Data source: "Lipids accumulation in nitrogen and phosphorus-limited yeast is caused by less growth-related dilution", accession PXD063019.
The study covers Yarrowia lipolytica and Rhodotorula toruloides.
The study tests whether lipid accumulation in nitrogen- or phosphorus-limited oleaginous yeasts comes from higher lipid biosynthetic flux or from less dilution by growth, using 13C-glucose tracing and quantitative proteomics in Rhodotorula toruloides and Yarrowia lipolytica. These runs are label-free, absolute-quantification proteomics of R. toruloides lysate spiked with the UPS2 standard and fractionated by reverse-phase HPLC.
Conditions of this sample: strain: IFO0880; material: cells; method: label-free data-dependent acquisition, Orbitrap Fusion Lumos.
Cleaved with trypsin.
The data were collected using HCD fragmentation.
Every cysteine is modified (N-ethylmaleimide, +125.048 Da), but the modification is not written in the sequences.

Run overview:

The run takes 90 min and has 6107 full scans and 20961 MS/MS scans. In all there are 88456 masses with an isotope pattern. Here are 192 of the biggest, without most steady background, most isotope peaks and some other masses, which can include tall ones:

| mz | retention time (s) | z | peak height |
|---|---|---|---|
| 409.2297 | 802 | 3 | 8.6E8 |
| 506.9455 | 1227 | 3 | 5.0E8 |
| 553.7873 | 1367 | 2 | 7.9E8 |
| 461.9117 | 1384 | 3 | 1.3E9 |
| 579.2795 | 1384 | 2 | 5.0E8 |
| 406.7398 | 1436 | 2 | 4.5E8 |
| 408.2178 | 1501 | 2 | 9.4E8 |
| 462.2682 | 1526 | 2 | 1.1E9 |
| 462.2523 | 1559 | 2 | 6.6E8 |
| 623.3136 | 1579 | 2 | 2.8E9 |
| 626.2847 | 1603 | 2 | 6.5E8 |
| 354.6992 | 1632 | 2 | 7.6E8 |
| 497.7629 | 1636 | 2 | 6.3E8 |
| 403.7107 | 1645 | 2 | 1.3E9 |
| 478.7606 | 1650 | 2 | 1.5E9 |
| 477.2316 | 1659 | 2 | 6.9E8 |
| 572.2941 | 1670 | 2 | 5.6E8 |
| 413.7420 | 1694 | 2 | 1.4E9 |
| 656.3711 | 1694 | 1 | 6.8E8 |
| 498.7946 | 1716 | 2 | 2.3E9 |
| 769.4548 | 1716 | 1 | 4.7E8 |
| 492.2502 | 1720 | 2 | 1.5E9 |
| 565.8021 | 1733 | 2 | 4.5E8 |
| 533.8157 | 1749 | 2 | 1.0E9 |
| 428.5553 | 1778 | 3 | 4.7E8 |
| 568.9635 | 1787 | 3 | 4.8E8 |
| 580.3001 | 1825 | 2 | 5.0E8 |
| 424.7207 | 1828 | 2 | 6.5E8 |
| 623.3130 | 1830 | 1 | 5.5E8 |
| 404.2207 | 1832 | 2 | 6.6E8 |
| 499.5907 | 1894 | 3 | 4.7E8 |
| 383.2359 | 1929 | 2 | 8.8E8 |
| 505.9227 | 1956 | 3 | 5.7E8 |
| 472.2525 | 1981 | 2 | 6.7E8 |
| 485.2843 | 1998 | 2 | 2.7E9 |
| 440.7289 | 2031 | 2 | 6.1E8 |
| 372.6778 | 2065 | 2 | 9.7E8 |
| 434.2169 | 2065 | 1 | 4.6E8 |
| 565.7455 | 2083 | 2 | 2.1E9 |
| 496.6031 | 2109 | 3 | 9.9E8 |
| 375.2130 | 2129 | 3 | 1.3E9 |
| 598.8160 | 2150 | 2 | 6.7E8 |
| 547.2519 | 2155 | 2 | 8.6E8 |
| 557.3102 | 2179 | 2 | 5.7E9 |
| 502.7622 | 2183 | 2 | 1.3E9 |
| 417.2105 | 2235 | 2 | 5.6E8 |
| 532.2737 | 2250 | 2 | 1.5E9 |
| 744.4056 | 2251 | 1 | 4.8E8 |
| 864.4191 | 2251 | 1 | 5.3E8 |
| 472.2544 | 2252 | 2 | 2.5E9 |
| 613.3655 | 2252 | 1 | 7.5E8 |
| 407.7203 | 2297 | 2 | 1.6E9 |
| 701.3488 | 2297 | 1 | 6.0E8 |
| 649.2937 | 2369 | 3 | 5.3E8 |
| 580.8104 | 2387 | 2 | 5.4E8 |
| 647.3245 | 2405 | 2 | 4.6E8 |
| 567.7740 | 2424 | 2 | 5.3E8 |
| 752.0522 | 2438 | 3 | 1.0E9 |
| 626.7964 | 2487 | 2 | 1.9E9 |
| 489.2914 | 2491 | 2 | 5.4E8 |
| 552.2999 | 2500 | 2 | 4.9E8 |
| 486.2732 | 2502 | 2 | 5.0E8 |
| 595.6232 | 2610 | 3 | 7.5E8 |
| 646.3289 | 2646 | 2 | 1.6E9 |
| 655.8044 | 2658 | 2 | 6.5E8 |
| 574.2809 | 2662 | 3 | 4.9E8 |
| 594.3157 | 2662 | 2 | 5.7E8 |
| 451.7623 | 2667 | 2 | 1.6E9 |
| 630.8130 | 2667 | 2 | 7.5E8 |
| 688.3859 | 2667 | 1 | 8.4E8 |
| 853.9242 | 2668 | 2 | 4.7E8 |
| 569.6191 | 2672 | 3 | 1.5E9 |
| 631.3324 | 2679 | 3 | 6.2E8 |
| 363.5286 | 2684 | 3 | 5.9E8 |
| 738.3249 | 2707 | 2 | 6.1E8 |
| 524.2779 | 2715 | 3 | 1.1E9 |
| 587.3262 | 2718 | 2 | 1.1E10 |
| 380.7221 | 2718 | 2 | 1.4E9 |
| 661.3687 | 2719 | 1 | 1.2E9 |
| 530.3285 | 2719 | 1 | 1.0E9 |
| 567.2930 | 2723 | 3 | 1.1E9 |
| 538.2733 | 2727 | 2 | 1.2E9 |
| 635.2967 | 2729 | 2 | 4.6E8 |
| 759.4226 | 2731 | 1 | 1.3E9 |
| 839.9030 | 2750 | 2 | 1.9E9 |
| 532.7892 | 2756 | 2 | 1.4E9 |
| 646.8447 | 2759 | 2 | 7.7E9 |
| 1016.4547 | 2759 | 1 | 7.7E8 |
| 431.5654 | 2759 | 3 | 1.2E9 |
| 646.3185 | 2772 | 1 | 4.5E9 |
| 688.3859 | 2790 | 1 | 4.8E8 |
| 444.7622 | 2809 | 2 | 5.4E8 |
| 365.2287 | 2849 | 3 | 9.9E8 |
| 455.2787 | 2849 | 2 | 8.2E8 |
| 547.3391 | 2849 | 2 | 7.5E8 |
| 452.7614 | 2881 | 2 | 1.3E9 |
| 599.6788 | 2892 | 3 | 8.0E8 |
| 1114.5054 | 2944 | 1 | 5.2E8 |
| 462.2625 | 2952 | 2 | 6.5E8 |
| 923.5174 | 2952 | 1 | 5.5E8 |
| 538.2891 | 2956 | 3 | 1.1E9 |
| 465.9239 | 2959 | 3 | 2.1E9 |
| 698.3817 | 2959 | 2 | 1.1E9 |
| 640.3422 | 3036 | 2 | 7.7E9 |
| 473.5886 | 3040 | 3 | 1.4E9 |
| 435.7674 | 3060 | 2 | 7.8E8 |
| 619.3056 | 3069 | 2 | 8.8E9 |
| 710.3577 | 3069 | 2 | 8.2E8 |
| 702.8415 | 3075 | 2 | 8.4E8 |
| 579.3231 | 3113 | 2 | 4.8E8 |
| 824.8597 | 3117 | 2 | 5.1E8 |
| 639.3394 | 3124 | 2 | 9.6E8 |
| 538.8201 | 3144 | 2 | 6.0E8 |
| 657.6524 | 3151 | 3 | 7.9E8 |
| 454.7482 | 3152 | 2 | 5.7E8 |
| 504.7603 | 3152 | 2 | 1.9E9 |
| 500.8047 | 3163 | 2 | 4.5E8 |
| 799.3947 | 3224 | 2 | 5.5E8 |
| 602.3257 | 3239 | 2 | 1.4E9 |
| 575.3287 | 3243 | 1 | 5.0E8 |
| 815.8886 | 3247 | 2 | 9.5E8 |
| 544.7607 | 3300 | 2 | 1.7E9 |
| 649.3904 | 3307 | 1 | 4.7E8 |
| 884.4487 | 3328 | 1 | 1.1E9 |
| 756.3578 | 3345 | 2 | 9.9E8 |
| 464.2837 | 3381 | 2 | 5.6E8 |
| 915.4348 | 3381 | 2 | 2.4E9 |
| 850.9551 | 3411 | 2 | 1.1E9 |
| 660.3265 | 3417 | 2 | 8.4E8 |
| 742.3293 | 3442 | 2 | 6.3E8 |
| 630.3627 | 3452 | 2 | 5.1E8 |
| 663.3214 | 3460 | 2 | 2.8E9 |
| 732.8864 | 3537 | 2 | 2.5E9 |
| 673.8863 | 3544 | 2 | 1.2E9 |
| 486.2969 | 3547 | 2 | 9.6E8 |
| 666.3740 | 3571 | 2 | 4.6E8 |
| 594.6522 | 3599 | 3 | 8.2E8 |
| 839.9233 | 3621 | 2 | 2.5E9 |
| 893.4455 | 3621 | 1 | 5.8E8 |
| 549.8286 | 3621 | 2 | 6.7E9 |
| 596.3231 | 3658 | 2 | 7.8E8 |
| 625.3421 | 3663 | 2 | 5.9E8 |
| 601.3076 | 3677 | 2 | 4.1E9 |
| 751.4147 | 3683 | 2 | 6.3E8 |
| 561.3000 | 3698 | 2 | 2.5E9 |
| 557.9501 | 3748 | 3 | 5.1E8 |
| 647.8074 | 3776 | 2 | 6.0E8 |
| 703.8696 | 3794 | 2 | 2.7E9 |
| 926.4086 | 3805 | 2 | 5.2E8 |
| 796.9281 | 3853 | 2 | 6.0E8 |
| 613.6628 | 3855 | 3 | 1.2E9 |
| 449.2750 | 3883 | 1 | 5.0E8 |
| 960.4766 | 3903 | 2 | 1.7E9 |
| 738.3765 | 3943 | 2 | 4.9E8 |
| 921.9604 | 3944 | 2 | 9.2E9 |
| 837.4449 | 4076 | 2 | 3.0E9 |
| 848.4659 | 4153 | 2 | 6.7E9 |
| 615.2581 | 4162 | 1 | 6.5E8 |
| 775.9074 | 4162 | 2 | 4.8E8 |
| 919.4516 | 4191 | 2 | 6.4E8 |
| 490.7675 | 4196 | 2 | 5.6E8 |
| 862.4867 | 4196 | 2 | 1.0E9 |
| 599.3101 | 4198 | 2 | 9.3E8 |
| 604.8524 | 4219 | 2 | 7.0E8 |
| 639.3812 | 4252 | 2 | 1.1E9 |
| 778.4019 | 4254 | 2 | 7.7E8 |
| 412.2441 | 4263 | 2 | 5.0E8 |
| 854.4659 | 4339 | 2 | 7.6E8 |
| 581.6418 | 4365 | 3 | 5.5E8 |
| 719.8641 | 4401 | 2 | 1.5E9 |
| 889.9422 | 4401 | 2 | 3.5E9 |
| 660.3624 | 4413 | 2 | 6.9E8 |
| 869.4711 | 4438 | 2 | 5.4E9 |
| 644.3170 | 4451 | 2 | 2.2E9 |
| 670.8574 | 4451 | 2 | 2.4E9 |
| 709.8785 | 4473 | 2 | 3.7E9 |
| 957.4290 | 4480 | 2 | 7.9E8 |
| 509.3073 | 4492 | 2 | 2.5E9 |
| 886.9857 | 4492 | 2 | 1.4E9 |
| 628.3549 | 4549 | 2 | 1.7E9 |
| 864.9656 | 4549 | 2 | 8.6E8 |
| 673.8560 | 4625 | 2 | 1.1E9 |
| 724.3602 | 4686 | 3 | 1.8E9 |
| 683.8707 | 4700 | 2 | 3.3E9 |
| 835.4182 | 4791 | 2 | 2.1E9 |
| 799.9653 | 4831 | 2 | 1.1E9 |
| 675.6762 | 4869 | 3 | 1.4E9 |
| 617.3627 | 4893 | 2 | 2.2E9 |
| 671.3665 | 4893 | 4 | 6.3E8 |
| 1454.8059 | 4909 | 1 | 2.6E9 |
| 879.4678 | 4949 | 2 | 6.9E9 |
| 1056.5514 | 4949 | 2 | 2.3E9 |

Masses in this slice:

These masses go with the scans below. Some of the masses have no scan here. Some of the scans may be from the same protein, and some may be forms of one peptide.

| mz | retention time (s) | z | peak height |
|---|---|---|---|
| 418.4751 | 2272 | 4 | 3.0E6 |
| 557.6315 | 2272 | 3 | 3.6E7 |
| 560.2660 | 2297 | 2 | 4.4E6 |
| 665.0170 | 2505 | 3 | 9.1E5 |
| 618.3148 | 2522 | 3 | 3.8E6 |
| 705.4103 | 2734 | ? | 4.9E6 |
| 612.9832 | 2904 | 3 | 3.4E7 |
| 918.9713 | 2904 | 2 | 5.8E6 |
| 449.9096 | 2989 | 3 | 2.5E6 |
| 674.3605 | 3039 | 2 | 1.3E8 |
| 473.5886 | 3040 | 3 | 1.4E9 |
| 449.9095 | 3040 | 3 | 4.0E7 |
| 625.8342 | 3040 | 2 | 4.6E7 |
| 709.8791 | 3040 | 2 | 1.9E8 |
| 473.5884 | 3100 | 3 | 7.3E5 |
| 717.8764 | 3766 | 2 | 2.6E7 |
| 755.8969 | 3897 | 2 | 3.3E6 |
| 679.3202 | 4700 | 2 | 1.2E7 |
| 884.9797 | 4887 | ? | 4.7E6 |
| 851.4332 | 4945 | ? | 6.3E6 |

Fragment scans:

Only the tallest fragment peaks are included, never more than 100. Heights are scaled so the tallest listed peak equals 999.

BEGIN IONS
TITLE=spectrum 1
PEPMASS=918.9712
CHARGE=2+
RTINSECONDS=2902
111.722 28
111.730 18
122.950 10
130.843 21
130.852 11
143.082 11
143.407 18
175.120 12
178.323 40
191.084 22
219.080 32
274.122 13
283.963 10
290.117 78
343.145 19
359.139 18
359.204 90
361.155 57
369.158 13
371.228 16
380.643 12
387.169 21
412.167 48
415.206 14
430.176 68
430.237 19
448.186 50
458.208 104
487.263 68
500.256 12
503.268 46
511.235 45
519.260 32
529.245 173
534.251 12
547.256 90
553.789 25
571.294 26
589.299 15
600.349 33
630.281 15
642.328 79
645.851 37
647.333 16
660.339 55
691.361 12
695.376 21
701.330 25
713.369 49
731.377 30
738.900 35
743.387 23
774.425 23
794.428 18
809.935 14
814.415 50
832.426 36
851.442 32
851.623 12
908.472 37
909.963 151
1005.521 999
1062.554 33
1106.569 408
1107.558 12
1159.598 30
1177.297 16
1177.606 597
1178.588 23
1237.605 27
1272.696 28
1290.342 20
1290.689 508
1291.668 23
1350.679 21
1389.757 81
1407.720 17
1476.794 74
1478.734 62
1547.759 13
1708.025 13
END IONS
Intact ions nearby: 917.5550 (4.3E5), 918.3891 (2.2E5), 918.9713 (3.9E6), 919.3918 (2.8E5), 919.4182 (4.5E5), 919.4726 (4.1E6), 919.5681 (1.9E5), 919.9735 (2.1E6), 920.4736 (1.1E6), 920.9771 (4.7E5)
Peak labels:
* 143.082 = internal AA
* 175.120 = y1
* 191.084 = a2
* 219.080 = b2
* 274.122 = internal MAA
* 290.117 = b3
* 343.145 = b4-H2O
* 359.204 = y3
* 361.155 = b4
* 371.228 = internal ASVI
* 430.176 = b5-H2O
* 430.237 = y4
* 448.186 = b5
* 487.263 = y5
* 503.268 = y11++
* 519.260 = a6
* 529.245 = b6-H2O
* 547.256 = b6
* 553.789 = y12++
* 589.299 = y13++
* 600.349 = y6
* 642.328 = b7-H2O
* 645.851 = y14++
* 660.339 = b7
* 695.376 = y15++
* 713.369 = b8-H2O
* 731.377 = b8
* 738.900 = y16++
* 774.425 = y17++
* 794.428 = y8
* 809.935 = y18++
* 814.415 = b9-H2O
* 832.426 = b9
* 851.442 = y9
* 908.472 = y10
* 909.963 = precursor-H2O++
* 1005.521 = y11
* 1106.569 = y12
* 1159.598 = y13-H2O
* 1177.606 = y13
* 1237.605 = b14
* 1272.696 = y14-H2O
* 1290.689 = y14
* 1350.679 = b15
* 1389.757 = y15
* 1407.720 = b16
* 1476.794 = y16
* 1478.734 = b17
Best match: SMAASVIATPGGGHIGAPSR
Match probability: 0.99
Other possibilities: nothing close

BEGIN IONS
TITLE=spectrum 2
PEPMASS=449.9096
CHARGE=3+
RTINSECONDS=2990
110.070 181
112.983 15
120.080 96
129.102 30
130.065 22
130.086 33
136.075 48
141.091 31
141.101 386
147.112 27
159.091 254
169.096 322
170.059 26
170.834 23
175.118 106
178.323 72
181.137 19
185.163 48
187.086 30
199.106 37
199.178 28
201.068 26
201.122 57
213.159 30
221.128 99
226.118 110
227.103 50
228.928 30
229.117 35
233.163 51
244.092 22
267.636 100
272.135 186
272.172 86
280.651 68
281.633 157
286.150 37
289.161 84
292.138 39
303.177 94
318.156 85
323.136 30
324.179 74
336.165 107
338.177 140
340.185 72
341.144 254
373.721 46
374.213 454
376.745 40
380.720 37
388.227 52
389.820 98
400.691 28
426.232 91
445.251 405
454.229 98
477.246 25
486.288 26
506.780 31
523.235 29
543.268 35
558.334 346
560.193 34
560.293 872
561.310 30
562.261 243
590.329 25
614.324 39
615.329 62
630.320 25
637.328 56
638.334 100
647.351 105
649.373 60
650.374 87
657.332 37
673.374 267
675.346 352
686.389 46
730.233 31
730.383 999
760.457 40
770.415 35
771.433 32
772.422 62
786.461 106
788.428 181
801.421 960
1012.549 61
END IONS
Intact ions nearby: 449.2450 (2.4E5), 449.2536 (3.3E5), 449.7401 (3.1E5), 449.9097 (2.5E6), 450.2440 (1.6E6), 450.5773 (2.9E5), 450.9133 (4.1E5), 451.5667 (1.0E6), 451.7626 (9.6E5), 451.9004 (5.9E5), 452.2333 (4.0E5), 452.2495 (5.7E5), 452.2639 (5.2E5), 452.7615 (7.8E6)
Peak labels:
* 110.070 = immonium H
* 159.091 = immonium W
* 175.118 = y1
* 199.106 = b2
* 272.135 = y4-NH3++
* 280.651 = y4++
* 281.633 = b5++
* 286.150 = y2-NH3
* 303.177 = y2
* 318.156 = b3-H2O
* 336.165 = b3
* 338.177 = b6++
* 340.185 = internal PEL
* 374.213 = y3
* 477.246 = internal HPEL
* 506.780 = y8++
* 543.268 = y4-NH3
* 560.293 = y4
* 562.261 = b5
* 647.351 = a6
* 657.332 = b6-H2O
* 673.374 = y5
* 675.346 = b6
* 770.415 = b7-H2O
* 786.461 = y6
* 788.428 = b7
* 1012.549 = y8
Best match: PTHPELLWAQR
Match probability: 0.99
Other possibilities: nothing close

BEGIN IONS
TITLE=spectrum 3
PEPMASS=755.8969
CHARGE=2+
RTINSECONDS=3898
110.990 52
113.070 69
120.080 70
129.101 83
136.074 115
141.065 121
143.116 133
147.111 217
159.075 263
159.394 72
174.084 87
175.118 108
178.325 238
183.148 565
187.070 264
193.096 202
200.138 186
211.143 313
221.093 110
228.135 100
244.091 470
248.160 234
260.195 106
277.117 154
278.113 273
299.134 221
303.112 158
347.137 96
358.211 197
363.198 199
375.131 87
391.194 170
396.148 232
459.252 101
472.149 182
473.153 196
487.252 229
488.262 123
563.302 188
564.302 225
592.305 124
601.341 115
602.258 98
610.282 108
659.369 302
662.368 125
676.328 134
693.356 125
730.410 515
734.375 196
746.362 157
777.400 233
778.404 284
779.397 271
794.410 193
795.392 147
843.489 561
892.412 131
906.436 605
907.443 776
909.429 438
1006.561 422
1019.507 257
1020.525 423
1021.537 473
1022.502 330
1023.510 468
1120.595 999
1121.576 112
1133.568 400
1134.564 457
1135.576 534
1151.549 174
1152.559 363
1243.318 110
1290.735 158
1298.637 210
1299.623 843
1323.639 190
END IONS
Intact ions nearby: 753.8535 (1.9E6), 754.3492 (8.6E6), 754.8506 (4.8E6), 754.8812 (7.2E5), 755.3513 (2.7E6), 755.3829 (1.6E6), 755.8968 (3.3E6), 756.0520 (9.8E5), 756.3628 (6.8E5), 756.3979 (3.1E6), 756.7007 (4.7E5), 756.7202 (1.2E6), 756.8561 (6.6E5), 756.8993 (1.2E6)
Peak labels:
* 129.101 = y1-H2O
* 136.074 = immonium Y
* 147.111 = y1
* 193.096 = a2
* 221.093 = b2
* 244.091 = internal AGD
* 260.195 = y2
* 278.113 = b3
* 363.198 = a4
* 391.194 = b4
* 659.369 = y6
* 730.410 = y7
* 843.489 = y8
* 892.412 = b9-NH3
* 909.429 = b9
* 1006.561 = y9
* 1120.595 = y10
Best match: GYGINYLAGDQVIK
Match probability: 0.99
Other possibilities: nothing close

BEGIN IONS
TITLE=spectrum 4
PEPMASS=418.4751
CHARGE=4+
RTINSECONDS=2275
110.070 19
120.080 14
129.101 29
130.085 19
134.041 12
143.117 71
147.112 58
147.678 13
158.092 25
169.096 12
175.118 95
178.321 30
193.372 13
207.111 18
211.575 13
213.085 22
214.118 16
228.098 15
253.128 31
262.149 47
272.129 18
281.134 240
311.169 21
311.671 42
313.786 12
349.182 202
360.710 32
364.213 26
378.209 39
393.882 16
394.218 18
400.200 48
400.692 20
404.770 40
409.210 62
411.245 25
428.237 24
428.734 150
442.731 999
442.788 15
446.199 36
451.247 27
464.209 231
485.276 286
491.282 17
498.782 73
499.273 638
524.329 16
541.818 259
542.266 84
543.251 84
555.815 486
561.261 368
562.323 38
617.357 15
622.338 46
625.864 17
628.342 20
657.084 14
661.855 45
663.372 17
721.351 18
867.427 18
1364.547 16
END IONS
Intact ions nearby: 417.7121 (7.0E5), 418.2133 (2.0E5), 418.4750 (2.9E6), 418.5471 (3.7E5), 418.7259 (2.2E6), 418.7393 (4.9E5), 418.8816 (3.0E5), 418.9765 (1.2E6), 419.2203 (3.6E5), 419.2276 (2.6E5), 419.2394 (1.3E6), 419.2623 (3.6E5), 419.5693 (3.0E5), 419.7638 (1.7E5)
Peak labels:
* 120.080 = b2-NH3++
* 158.092 = y1-NH3
* 175.118 = y1
* 213.085 = internal PD
* 262.149 = y2
* 272.129 = y5-H2O++
* 281.134 = y5++
* 349.182 = y3
* 378.209 = b6++
* 394.218 = y7++
* 442.731 = b7++
* 446.199 = y4-H2O
* 464.209 = y4
* 499.273 = b8++
* 543.251 = y5-H2O
* 555.815 = b9++
* 561.261 = y5
* 661.855 = b11++
* 867.427 = b7-NH3
Best match: VRVDREEILPDSSR
Match probability: 0.99
Other possibilities: nothing close

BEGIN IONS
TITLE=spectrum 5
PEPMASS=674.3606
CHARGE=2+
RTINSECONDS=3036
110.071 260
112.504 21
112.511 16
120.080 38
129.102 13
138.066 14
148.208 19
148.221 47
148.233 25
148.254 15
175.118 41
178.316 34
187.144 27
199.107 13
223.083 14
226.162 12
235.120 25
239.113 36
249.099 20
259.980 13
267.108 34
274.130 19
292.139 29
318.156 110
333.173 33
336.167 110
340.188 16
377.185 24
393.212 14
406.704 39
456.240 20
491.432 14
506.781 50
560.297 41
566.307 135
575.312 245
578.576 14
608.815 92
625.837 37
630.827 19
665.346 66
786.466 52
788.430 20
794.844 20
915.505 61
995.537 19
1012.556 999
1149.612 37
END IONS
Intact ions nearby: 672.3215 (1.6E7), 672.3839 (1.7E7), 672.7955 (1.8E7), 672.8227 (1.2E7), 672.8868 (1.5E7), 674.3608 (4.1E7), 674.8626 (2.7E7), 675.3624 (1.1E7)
The same neutral mass as scan 2, at another charge. The peaks in common include that scan's b2, b3, b7, y1, y4, y6, y8 and y8++.
Peak labels:
* 110.071 = immonium H
* 175.118 = y1
* 199.107 = b2
* 235.120 = internal HP
* 239.113 = internal TH
* 318.156 = b3-H2O
* 336.167 = b3
* 340.188 = internal PEL
* 506.781 = y8++
* 560.297 = y4
* 566.307 = y9-H2O++
* 575.312 = y9++
* 625.837 = y10++
* 786.466 = y6
* 788.430 = b7
* 915.505 = y7
* 995.537 = y8-NH3
* 1012.556 = y8
* 1149.612 = y9
Best match: PTHPELLWAQR
Match probability: 0.99
Other possibilities: nothing close

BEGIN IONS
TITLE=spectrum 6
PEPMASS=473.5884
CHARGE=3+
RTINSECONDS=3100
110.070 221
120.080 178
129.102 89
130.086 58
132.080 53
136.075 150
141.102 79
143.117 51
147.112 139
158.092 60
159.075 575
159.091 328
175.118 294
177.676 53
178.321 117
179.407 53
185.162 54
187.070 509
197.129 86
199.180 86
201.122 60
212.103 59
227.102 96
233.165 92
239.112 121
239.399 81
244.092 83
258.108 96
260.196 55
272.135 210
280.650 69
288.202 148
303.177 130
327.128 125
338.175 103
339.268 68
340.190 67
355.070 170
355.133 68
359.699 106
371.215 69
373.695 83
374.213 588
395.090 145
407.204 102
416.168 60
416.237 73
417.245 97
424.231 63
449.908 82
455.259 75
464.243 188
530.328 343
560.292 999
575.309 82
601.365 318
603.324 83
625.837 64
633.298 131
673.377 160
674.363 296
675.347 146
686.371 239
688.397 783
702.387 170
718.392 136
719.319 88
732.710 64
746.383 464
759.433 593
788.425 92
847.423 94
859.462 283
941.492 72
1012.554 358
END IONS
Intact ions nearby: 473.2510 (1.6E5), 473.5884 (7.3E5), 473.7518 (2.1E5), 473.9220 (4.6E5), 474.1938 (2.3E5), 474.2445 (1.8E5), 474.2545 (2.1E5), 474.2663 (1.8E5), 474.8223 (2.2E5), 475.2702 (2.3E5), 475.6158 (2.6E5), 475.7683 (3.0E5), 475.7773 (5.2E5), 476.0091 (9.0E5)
Relative to scan 2, this peptide measures about 71.04 Da heavier. Shared peaks include scan 2's y1, y2, y3, y4, y4++, y5 and y8. Moved by the same mass, divided by the ion's charge: that scan's b3 to 407.204 (b4 here), b5 to 633.298 (b6 here), b6 to 746.383 (b7 here), b6++ to 373.695 (b7++ here), b7 to 859.462 (b8 here).
Peak labels:
* 110.070 = immonium H
* 141.102 = a2
* 158.092 = y1-NH3
* 159.091 = immonium W
* 175.118 = y1
* 272.135 = y4-NH3++
* 280.650 = y4++
* 303.177 = y2
* 373.695 = b7++
* 374.213 = y3
* 407.204 = b4
* 449.908 = y11+++
* 560.292 = y4
* 575.309 = y9++
* 625.837 = y10++
* 633.298 = b6
* 673.377 = y5
* 674.363 = y11++
* 675.347 = internal PTHPEL
* 746.383 = b7
* 859.462 = b8
* 1012.554 = y8
Best match: APTHPELLWAQR
Match probability: 0.99
Other possibilities: nothing close

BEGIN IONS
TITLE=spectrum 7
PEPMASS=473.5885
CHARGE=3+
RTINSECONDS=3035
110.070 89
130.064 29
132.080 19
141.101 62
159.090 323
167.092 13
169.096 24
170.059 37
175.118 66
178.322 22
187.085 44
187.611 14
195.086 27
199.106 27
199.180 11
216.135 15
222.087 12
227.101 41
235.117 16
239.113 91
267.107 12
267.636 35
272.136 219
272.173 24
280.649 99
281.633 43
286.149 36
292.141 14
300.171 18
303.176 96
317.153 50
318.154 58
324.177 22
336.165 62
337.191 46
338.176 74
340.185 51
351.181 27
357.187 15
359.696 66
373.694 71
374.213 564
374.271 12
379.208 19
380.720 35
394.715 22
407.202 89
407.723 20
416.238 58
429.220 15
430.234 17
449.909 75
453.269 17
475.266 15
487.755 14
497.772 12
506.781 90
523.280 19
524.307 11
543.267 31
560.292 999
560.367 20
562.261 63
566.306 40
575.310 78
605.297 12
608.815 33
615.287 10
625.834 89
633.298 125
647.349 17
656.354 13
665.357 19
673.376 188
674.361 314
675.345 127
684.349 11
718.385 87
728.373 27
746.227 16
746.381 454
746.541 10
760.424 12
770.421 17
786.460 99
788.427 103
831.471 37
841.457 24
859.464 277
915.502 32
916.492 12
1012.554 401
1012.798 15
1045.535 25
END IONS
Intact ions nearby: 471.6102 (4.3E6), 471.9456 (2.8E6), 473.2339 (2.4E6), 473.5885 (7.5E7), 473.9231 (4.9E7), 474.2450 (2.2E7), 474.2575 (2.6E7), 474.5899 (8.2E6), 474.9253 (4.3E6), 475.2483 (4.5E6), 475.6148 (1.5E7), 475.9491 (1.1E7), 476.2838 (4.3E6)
Same precursor as scan 6. The peaks in common include that scan's y4, y4++, y5, y8, y9++, y10++, y11++ and y11+++.
Peak labels:
* 110.070 = immonium H
* 141.101 = a2
* 159.090 = immonium W
* 169.096 = b2
* 175.118 = y1
* 187.611 = y3++
* 199.106 = internal PT
* 227.101 = internal PE
* 235.117 = internal HP
* 239.113 = internal TH
* 272.136 = y4-NH3++
* 272.173 = internal LW-CO
* 280.649 = y4++
* 286.149 = y2-NH3
* 300.171 = internal LW
* 303.176 = y2
* 317.153 = b6++
* 318.154 = internal PTH-H2O
* 336.165 = internal PTH
* 337.191 = y5++
* 340.185 = internal PEL
* 357.187 = y3-NH3
* 373.694 = b7++
* 374.213 = y3
* 379.208 = a4
* 407.202 = b4
* 430.234 = b8++
* 449.909 = y11+++
* 453.269 = internal PELL
* 497.772 = y8-H2O++
* 506.781 = y8++
* 523.280 = b9++
* 543.267 = y4-NH3
* 560.292 = y4
* 562.261 = internal PTHPE
* 566.306 = y9-H2O++
* 575.310 = y9++
* 615.287 = b6-H2O
* 625.834 = y10++
* 633.298 = b6
* 656.354 = y5-NH3
* 665.357 = y11-H2O++
* 673.376 = y5
* 674.361 = y11++
* 675.345 = internal PTHPEL
* 718.385 = a7
* 728.373 = b7-H2O
* 746.381 = b7
* 786.460 = y6
* 831.471 = a8
* 841.457 = b8-H2O
* 859.464 = b8
* 915.502 = y7
* 1012.554 = y8
* 1045.535 = b9
Best match: APTHPELLWAQR
Match probability: 0.99
Other possibilities: nothing close

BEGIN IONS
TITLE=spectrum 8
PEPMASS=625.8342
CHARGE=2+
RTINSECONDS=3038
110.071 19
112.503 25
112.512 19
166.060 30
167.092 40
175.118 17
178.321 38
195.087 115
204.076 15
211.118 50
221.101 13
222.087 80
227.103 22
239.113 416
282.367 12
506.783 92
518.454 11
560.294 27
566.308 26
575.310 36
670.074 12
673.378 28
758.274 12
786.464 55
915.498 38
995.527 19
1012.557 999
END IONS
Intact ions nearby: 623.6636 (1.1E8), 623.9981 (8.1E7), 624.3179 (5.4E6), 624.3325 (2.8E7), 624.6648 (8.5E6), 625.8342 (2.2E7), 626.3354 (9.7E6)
Against scan 5, the neutral mass is about 97.05 Da lighter. The two peak together, so the shorter may have broken off the longer in the ion source. The peaks in common include that scan's y1, y4, y6, y7, y8, y8++ and y9++. Moved by the same mass: scan 5's b3 to 239.113 (b2 here).
Peak labels:
* 110.071 = immonium H
* 175.118 = y1
* 211.118 = a2
* 221.101 = b2-H2O
* 227.103 = internal PE
* 239.113 = b2
* 506.783 = y8++
* 560.294 = y4
* 566.308 = y9-H2O++
* 575.310 = y9++
* 673.378 = y5
* 786.464 = y6
* 915.498 = y7
* 995.527 = y8-NH3
* 1012.557 = y8
Best match: THPELLWAQR
Match probability: 0.99
Other possibilities: nothing close

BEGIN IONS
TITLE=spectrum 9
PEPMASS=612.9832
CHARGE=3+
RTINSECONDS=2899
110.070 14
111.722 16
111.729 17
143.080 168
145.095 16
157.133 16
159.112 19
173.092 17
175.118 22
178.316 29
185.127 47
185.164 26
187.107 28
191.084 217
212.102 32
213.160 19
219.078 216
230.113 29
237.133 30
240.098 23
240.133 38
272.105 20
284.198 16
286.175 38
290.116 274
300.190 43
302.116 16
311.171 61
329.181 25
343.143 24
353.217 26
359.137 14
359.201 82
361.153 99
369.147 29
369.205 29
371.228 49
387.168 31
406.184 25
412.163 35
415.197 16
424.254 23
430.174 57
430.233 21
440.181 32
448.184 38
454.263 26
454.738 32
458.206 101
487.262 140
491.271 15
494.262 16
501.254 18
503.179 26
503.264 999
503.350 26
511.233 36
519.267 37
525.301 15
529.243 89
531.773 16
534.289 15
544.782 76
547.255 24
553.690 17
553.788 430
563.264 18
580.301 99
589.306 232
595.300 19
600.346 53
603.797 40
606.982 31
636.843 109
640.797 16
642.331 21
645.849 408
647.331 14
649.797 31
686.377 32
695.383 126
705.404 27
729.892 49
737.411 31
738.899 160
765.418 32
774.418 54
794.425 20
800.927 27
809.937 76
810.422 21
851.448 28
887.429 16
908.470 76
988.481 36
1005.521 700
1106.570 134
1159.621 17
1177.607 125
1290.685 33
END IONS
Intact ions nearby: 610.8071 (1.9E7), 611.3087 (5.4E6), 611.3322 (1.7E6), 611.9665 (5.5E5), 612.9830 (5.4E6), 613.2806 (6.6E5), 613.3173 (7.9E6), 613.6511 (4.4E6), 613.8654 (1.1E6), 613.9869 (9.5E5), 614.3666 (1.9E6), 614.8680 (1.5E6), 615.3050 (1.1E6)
Same neutral mass as scan 1, at another charge and at about the same time. Shared peaks include that scan's y13, y13++, y14, y14++, y15++, y16++, y17++ and y18++.
Peak labels:
* 110.070 = immonium H
* 143.080 = internal AA
* 145.095 = internal AT-CO
* 157.133 = internal IA-CO
* 159.112 = internal SV-CO
* 173.092 = internal AT
* 175.118 = y1
* 185.127 = internal IA
* 185.164 = internal VI-CO
* 187.107 = internal SV
* 191.084 = a2
* 212.102 = internal PGG
* 213.160 = internal VI
* 219.078 = b2
* 230.113 = internal AAS
* 272.105 = b3-H2O
* 284.198 = internal VIA
* 286.175 = internal IAT
* 290.116 = b3
* 300.190 = internal SVI
* 329.181 = internal AASV
* 343.143 = b4-H2O
* 359.201 = y3
* 361.153 = b4
* 369.205 = y7++
* 371.228 = internal ASVI
* 406.184 = internal PGGGH
* 430.174 = b5-H2O
* 448.184 = b5
* 454.738 = y10++
* 487.262 = y5
* 494.262 = y11-H2O++
* 503.264 = y11++
* 519.267 = internal PGGGHI
* 529.243 = b6-H2O
* 544.782 = y12-H2O++
* 547.255 = b6
* 553.788 = y12++
* 580.301 = y13-H2O++
* 589.306 = y13++
* 600.346 = y6
* 606.982 = precursor-H2O+++
* 636.843 = y14-H2O++
* 642.331 = b7-H2O
* 645.849 = y14++
* 686.377 = y15-H2O++
* 695.383 = y15++
* 729.892 = y16-H2O++
* 737.411 = y7
* 738.899 = y16++
* 765.418 = y17-H2O++
* 774.418 = y17++
* 794.425 = y8
* 800.927 = y18-H2O++
* 809.937 = y18++
* 851.448 = y9
* 908.470 = y10
* 1005.521 = y11
* 1106.570 = y12
* 1177.607 = y13
* 1290.685 = y14
Best match: SMAASVIATPGGGHIGAPSR
Match probability: 0.99
Other possibilities: nothing close

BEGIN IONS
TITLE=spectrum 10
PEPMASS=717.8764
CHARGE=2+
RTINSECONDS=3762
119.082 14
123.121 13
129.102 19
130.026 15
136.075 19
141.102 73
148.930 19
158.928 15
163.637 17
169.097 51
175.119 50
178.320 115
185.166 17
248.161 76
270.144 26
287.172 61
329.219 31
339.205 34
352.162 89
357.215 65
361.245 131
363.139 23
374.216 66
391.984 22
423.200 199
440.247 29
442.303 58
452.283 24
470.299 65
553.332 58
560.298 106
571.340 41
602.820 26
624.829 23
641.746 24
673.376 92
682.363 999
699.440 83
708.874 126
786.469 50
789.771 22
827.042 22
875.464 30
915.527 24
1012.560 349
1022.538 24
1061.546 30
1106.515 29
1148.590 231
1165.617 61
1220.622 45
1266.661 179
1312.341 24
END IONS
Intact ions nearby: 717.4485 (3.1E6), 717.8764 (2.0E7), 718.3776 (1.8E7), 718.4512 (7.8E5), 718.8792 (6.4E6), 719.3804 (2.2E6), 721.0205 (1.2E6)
Against scan 7, this peptide measures about 15.99 Da heavier. The peaks in common include scan 7's b2, y1, y3, y4, y5, y6 and y8. Moved by the same mass, divided by the ion's charge: scan 7's b4 to 423.200, b8 to 875.464, b9 to 1061.546, y11++ to 682.363.
Peak labels:
* 141.102 = a2
* 169.097 = b2
* 175.119 = y1
* 270.144 = b3
* 352.162 = internal PTH[+15.9949]
* 374.216 = y3
* 423.200 = b4
* 560.298 = y4
* 624.829 = y10-H2O++
* 673.376 = y5
* 682.363 = y11++
* 708.874 = precursor-H2O++
* 786.469 = y6
* 875.464 = b8
* 1012.560 = y8
* 1061.546 = b9
* 1148.590 = y9-NH3
* 1165.617 = y9
* 1266.661 = y10
Best match: APTH[+15.9949]PELLWAQR
Match probability: 0.90
Other possibilities: nothing close

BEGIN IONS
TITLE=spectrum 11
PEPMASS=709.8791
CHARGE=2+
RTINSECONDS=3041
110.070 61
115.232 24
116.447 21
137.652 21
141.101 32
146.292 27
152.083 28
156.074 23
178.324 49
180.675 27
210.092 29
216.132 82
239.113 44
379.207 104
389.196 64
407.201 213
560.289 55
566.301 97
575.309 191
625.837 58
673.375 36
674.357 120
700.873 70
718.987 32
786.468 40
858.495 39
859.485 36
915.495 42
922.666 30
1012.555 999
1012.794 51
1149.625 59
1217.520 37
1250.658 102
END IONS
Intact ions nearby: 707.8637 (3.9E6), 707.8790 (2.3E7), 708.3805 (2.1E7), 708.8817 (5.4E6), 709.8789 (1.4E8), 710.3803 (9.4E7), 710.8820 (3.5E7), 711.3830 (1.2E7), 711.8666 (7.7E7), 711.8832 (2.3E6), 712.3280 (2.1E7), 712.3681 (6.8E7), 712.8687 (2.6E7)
The same neutral mass as scan 7, at another charge and at about the same time. Shared peaks include scan 7's y4, y5, y6, y7, y8, y9++, y10++ and y11++.
Peak labels:
* 110.070 = immonium H
* 141.101 = a2
* 239.113 = internal TH
* 379.207 = a4
* 389.196 = b4-H2O
* 407.201 = b4
* 560.289 = y4
* 566.301 = y9-H2O++
* 575.309 = y9++
* 625.837 = y10++
* 673.375 = y5
* 674.357 = y11++
* 700.873 = precursor-H2O++
* 786.468 = y6
* 915.495 = y7
* 1012.555 = y8
* 1149.625 = y9
* 1250.658 = y10
Best match: APTHPELLWAQR
Match probability: 0.99
Other possibilities: nothing close

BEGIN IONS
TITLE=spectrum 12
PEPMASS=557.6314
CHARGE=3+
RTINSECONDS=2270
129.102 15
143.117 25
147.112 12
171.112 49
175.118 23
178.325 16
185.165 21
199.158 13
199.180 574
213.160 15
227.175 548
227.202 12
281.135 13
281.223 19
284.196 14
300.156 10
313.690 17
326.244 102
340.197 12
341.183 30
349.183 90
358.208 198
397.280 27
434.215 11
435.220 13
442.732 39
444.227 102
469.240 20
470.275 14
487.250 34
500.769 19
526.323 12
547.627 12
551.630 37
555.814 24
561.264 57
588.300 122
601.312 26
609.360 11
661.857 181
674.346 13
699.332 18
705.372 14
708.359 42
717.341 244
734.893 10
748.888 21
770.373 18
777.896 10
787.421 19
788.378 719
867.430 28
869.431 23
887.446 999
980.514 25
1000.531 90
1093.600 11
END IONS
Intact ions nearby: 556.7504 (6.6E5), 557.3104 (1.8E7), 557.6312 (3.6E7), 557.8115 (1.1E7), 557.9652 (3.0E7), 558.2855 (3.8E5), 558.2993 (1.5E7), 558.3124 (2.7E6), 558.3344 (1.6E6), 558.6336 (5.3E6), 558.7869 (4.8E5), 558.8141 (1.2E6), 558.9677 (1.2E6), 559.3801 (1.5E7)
The same neutral mass as scan 4, in a different charge state and at about the same time. Shared peaks include that scan's b7++, b9++, b11++, y1, y3, y5 and y5++.
Peak labels:
* 175.118 = y1
* 281.135 = y5++
* 313.690 = b5++
* 349.183 = y3
* 434.215 = b7-NH3++
* 442.732 = b7++
* 470.275 = b4
* 551.630 = precursor-H2O+++
* 555.814 = b9++
* 561.264 = y5
* 601.312 = y10++
* 661.857 = b11++
* 674.346 = y6
* 705.372 = b12++
* 708.359 = y12++
* 748.888 = b13++
* 777.896 = y13-NH3++
* 867.430 = b7-NH3
* 980.514 = b8-NH3
* 1093.600 = b9-NH3
Best match: VRVDREEILPDSSR
Match probability: 0.90
Other possibilities: nothing close
Likely co-fragmented peptide: LLVAETEPNK (2+, m/z 557.31): y1 147.112, b2 227.175, b3 326.244, y3 358.208, b4 397.280, y4 487.250, b5 526.323, y5 588.300, y6 717.341, y7 788.378, y8 887.446, y9 1000.531

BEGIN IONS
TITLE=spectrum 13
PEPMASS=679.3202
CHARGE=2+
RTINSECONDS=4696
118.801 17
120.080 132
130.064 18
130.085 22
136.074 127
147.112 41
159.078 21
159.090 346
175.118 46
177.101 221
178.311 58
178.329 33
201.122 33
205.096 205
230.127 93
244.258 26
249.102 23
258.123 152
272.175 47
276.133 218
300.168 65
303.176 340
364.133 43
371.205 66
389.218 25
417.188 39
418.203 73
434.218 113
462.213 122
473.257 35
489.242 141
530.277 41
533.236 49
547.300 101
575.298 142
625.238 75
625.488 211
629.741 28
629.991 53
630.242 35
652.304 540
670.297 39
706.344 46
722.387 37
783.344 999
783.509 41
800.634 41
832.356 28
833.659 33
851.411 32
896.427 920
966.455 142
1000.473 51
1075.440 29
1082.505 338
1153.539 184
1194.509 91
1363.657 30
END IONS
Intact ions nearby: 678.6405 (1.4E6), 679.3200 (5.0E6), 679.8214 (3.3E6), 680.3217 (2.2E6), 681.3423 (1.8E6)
Peak labels:
* 120.080 = immonium F
* 136.074 = immonium Y
* 159.090 = immonium W
* 175.118 = y1
* 177.101 = a2
* 205.096 = b2
* 258.123 = b3-H2O
* 272.175 = internal WL-CO
* 276.133 = b3
* 300.168 = internal WL
* 303.176 = y2
* 371.205 = internal AWL
* 418.203 = y3
* 434.218 = a4
* 462.213 = b4
* 489.242 = y4
* 533.236 = y8-NH3++
* 547.300 = a5
* 575.298 = b5
* 652.304 = y5
* 706.344 = b6
* 783.344 = y6
* 896.427 = y7
* 1082.505 = y8
* 1153.539 = y9
Best match: GFAWLMYADQR
Match probability: 0.99
Other possibilities: nothing close

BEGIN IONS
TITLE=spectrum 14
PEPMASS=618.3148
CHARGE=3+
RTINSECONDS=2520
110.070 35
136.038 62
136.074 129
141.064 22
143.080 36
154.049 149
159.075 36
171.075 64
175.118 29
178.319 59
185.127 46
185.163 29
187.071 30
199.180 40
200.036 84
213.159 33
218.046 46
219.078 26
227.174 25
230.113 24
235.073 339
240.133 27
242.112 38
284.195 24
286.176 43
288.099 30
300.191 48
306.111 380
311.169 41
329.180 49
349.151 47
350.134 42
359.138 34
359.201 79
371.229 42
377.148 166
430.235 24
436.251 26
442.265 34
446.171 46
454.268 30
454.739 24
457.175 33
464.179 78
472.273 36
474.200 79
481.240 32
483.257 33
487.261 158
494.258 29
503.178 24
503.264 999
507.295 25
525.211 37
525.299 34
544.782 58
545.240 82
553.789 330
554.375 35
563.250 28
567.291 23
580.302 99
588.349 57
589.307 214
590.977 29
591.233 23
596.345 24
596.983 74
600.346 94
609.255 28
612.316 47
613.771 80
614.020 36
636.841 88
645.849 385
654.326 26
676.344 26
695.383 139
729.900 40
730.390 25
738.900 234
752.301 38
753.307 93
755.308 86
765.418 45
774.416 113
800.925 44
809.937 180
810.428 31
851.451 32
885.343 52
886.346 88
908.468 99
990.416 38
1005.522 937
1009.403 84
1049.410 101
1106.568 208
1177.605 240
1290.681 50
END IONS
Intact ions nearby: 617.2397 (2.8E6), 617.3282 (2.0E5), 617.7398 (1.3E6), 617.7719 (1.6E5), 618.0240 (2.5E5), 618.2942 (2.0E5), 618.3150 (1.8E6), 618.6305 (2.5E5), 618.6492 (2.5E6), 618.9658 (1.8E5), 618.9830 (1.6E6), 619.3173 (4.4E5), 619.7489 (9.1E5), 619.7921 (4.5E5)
Against scan 1, the neutral mass is about 15.99 Da heavier. Recurring here: scan 1's y13, y13++, y14, y14++, y15++, y16++, y17++ and y18++. Shifted by that mass: that scan's b2 to 235.073, b3 to 306.111, b4 to 377.148, b5 to 464.179, b6 to 563.250.
Peak labels:
* 110.070 = immonium H
* 141.064 = internal AS-H2O
* 143.080 = internal AA
* 159.075 = internal AS
* 171.075 = b2-CH4SO
* 175.118 = y1
* 185.127 = internal IA
* 185.163 = internal VI-CO
* 213.159 = internal VI
* 219.078 = internal M[+15.9949]A
* 230.113 = internal AAS
* 235.073 = b2
* 242.112 = b3-CH4SO
* 284.195 = internal VIA
* 286.176 = internal IAT
* 288.099 = b3-H2O
* 300.191 = internal SVI
* 306.111 = b3
* 329.180 = internal AASV
* 349.151 = a4
* 359.138 = b4-H2O
* 359.201 = y3
* 371.229 = internal ASVI
* 377.148 = b4
* 430.235 = y4
* 446.171 = b5-H2O
* 454.739 = y10++
* 464.179 = b5
* 487.261 = y5
* 494.258 = y11-H2O++
* 503.264 = y11++
* 544.782 = y12-H2O++
* 545.240 = b6-H2O
* 553.789 = y12++
* 563.250 = b6
* 580.302 = y13-H2O++
* 589.307 = y13++
* 596.983 = precursor-CH4SO+++
* 600.346 = y6
* 612.316 = precursor-H2O+++
* 636.841 = y14-H2O++
* 645.849 = y14++
* 695.383 = y15++
* 729.900 = y16-H2O++
* 730.390 = y16-NH3++
* 738.900 = y16++
* 765.418 = y17-H2O++
* 774.416 = y17++
* 800.925 = y18-H2O++
* 809.937 = y18++
* 851.451 = y9
* 908.468 = y10
* 1005.522 = y11
* 1106.568 = y12
* 1177.605 = y13
* 1290.681 = y14
Best match: SM[+15.9949]AASVIATPGGGHIGAPSR
Match probability: 0.99
Other possibilities: nothing close

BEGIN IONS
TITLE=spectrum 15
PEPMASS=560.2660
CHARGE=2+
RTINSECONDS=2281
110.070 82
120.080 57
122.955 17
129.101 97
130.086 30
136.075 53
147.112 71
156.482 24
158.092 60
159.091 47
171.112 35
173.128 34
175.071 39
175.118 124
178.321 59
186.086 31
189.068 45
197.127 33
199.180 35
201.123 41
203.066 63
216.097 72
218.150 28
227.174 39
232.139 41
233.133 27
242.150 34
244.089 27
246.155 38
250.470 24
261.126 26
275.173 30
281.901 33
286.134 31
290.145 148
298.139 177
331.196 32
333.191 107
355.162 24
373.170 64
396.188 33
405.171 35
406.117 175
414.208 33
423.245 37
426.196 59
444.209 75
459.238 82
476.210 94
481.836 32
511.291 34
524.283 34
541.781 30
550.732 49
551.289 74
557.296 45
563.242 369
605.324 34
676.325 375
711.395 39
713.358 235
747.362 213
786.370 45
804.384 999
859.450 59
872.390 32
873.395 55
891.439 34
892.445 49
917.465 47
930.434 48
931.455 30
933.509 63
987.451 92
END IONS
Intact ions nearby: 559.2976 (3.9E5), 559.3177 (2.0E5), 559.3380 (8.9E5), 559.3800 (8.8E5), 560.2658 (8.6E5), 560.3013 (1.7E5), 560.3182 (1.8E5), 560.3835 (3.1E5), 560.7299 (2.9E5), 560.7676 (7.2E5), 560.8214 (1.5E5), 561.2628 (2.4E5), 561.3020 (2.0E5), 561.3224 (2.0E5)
Peak labels:
* 158.092 = y1-NH3
* 171.112 = internal IG
* 173.128 = internal SI-CO
* 175.071 = a2
* 175.118 = y1
* 201.123 = internal SI
* 203.066 = b2
* 242.150 = internal IGA
* 290.145 = y2
* 298.139 = b3-H2O
* 355.162 = b4-H2O
* 373.170 = b4
* 405.171 = y3
* 426.196 = b5-H2O
* 444.209 = b5
* 459.238 = y9++
* 476.210 = y4
* 557.296 = b6
* 563.242 = y5
* 676.325 = y6
* 747.362 = y7
* 786.370 = y8-H2O
* 804.384 = y8
* 917.465 = y9
Best match: DSIGALSADDR
Match probability: 0.99
Other possibilities: nothing close

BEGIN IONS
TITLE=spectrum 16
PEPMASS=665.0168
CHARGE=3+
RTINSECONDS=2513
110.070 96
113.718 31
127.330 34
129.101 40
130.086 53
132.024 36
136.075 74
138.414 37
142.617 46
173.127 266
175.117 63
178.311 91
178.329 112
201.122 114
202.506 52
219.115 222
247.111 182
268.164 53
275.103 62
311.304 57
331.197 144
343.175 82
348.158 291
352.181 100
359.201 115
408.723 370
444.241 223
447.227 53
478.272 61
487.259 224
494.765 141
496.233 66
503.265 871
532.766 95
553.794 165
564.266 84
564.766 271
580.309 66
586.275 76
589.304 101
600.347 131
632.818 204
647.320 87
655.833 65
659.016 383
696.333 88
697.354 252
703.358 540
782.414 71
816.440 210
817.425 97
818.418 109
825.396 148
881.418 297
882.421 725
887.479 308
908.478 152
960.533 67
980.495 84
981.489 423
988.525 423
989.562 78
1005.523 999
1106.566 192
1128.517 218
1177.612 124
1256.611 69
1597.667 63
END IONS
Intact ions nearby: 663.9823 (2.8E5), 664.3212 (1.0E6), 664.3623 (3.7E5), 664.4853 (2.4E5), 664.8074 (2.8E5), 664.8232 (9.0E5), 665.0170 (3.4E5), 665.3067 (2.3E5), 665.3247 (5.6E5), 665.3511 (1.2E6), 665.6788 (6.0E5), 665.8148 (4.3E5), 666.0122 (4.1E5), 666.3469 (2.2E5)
Against scan 1, this peptide measures about 156.10 Da heavier. The peaks in common include scan 1's y6, y10, y11, y11++, y12, y12++, y13 and y13++. Shifted by that mass: scan 1's b6 to 703.358 (b7 here), b7 to 816.440 (b8 here), b8 to 887.479 (b9 here), b9 to 988.525 (b10 here).
Peak labels:
* 110.070 = immonium H
* 175.117 = y1
* 343.175 = b7-H2O++
* 352.181 = b7++
* 359.201 = y3
* 408.723 = b8++
* 444.241 = b9++
* 487.259 = y5
* 494.765 = b10++
* 503.265 = y11++
* 553.794 = y12++
* 580.309 = y13-H2O++
* 586.275 = b6-H2O
* 589.304 = y13++
* 600.347 = y6
* 659.016 = precursor-H2O+++
* 697.354 = b15++
* 703.358 = b7
* 782.414 = b17++
* 816.440 = b8
* 887.479 = b9
* 908.478 = y10
* 960.533 = a10
* 988.525 = b10
* 1005.523 = y11
* 1106.566 = y12
* 1177.612 = y13
Best match: RSMAASVIATPGGGHIGAPSR
Match probability: 0.99
Other possibilities: nothing close

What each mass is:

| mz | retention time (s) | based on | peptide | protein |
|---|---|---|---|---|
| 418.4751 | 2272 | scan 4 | VRVDREEILPDSSR | Acyltransferase ChoActase/COT/CPT (A0A0K3CIB6) |
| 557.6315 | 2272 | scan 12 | VRVDREEILPDSSR | Acyltransferase ChoActase/COT/CPT (A0A0K3CIB6) |
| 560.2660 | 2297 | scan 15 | DSIGALSADDR | Acyltransferase ChoActase/COT/CPT (A0A0K3CIB6) |
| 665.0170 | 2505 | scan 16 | RSMAASVIATPGGGHIGAPSR | Kinetochore protein NDC80 (A0A0K3CC27) |
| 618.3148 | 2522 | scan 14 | SM[+15.9949]AASVIATPGGGHIGAPSR | Kinetochore protein NDC80 (A0A0K3CC27) |
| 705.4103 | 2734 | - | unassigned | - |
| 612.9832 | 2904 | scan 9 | SMAASVIATPGGGHIGAPSR | Kinetochore protein NDC80 (A0A0K3CC27) |
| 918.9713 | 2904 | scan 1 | SMAASVIATPGGGHIGAPSR | Kinetochore protein NDC80 (A0A0K3CC27) |
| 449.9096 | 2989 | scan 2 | PTHPELLWAQR | RHTO0S03e07624g1_1 (A0A061AL15) |
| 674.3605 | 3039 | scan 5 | PTHPELLWAQR | RHTO0S03e07624g1_1 (A0A061AL15) |
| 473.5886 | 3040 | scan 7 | APTHPELLWAQR | RHTO0S03e07624g1_1 (A0A061AL15) |
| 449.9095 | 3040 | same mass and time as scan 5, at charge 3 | PTHPELLWAQR | RHTO0S03e07624g1_1 (A0A061AL15) |
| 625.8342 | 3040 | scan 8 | THPELLWAQR | RHTO0S03e07624g1_1 (A0A061AL15) |
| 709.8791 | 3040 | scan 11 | APTHPELLWAQR | RHTO0S03e07624g1_1 (A0A061AL15) |
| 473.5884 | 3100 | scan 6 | APTHPELLWAQR | RHTO0S03e07624g1_1 (A0A061AL15) |
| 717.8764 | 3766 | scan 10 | APTH[+15.9949]PELLWAQR | RHTO0S03e07624g1_1 (A0A061AL15) |
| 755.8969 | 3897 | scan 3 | GYGINYLAGDQVIK | Acyltransferase ChoActase/COT/CPT (A0A0K3CIB6) |
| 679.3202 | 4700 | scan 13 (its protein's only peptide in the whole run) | GFAWLMYADQR | RHTO0S11e05798g1_1 (A0A061BFW7) (rests on one peptide) |
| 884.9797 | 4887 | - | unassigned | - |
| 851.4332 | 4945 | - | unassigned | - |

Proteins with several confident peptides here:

- Scans 1, 9, 14 and 16: 2 peptides of Kinetochore protein NDC80 (FGENESH: predicted gene_3.484, A0A0K3CC27). These scans cover residues 156-176 of its 739 residues.
- Scans 2, 5, 6, 7, 8, 10 and 11: 3 peptides of RHTO0S03e07624g1_1 (RHTO0S_03e07624g, A0A061AL15). These scans cover residues 2-13 of its 240 residues.
- Scans 3, 4, 12 and 15: 3 peptides of Acyltransferase ChoActase/COT/CPT (FGENESH: predicted gene_8.83, A0A0K3CIB6). These scans cover residues 211-224, 308-318 and 643-656 of its 704 residues.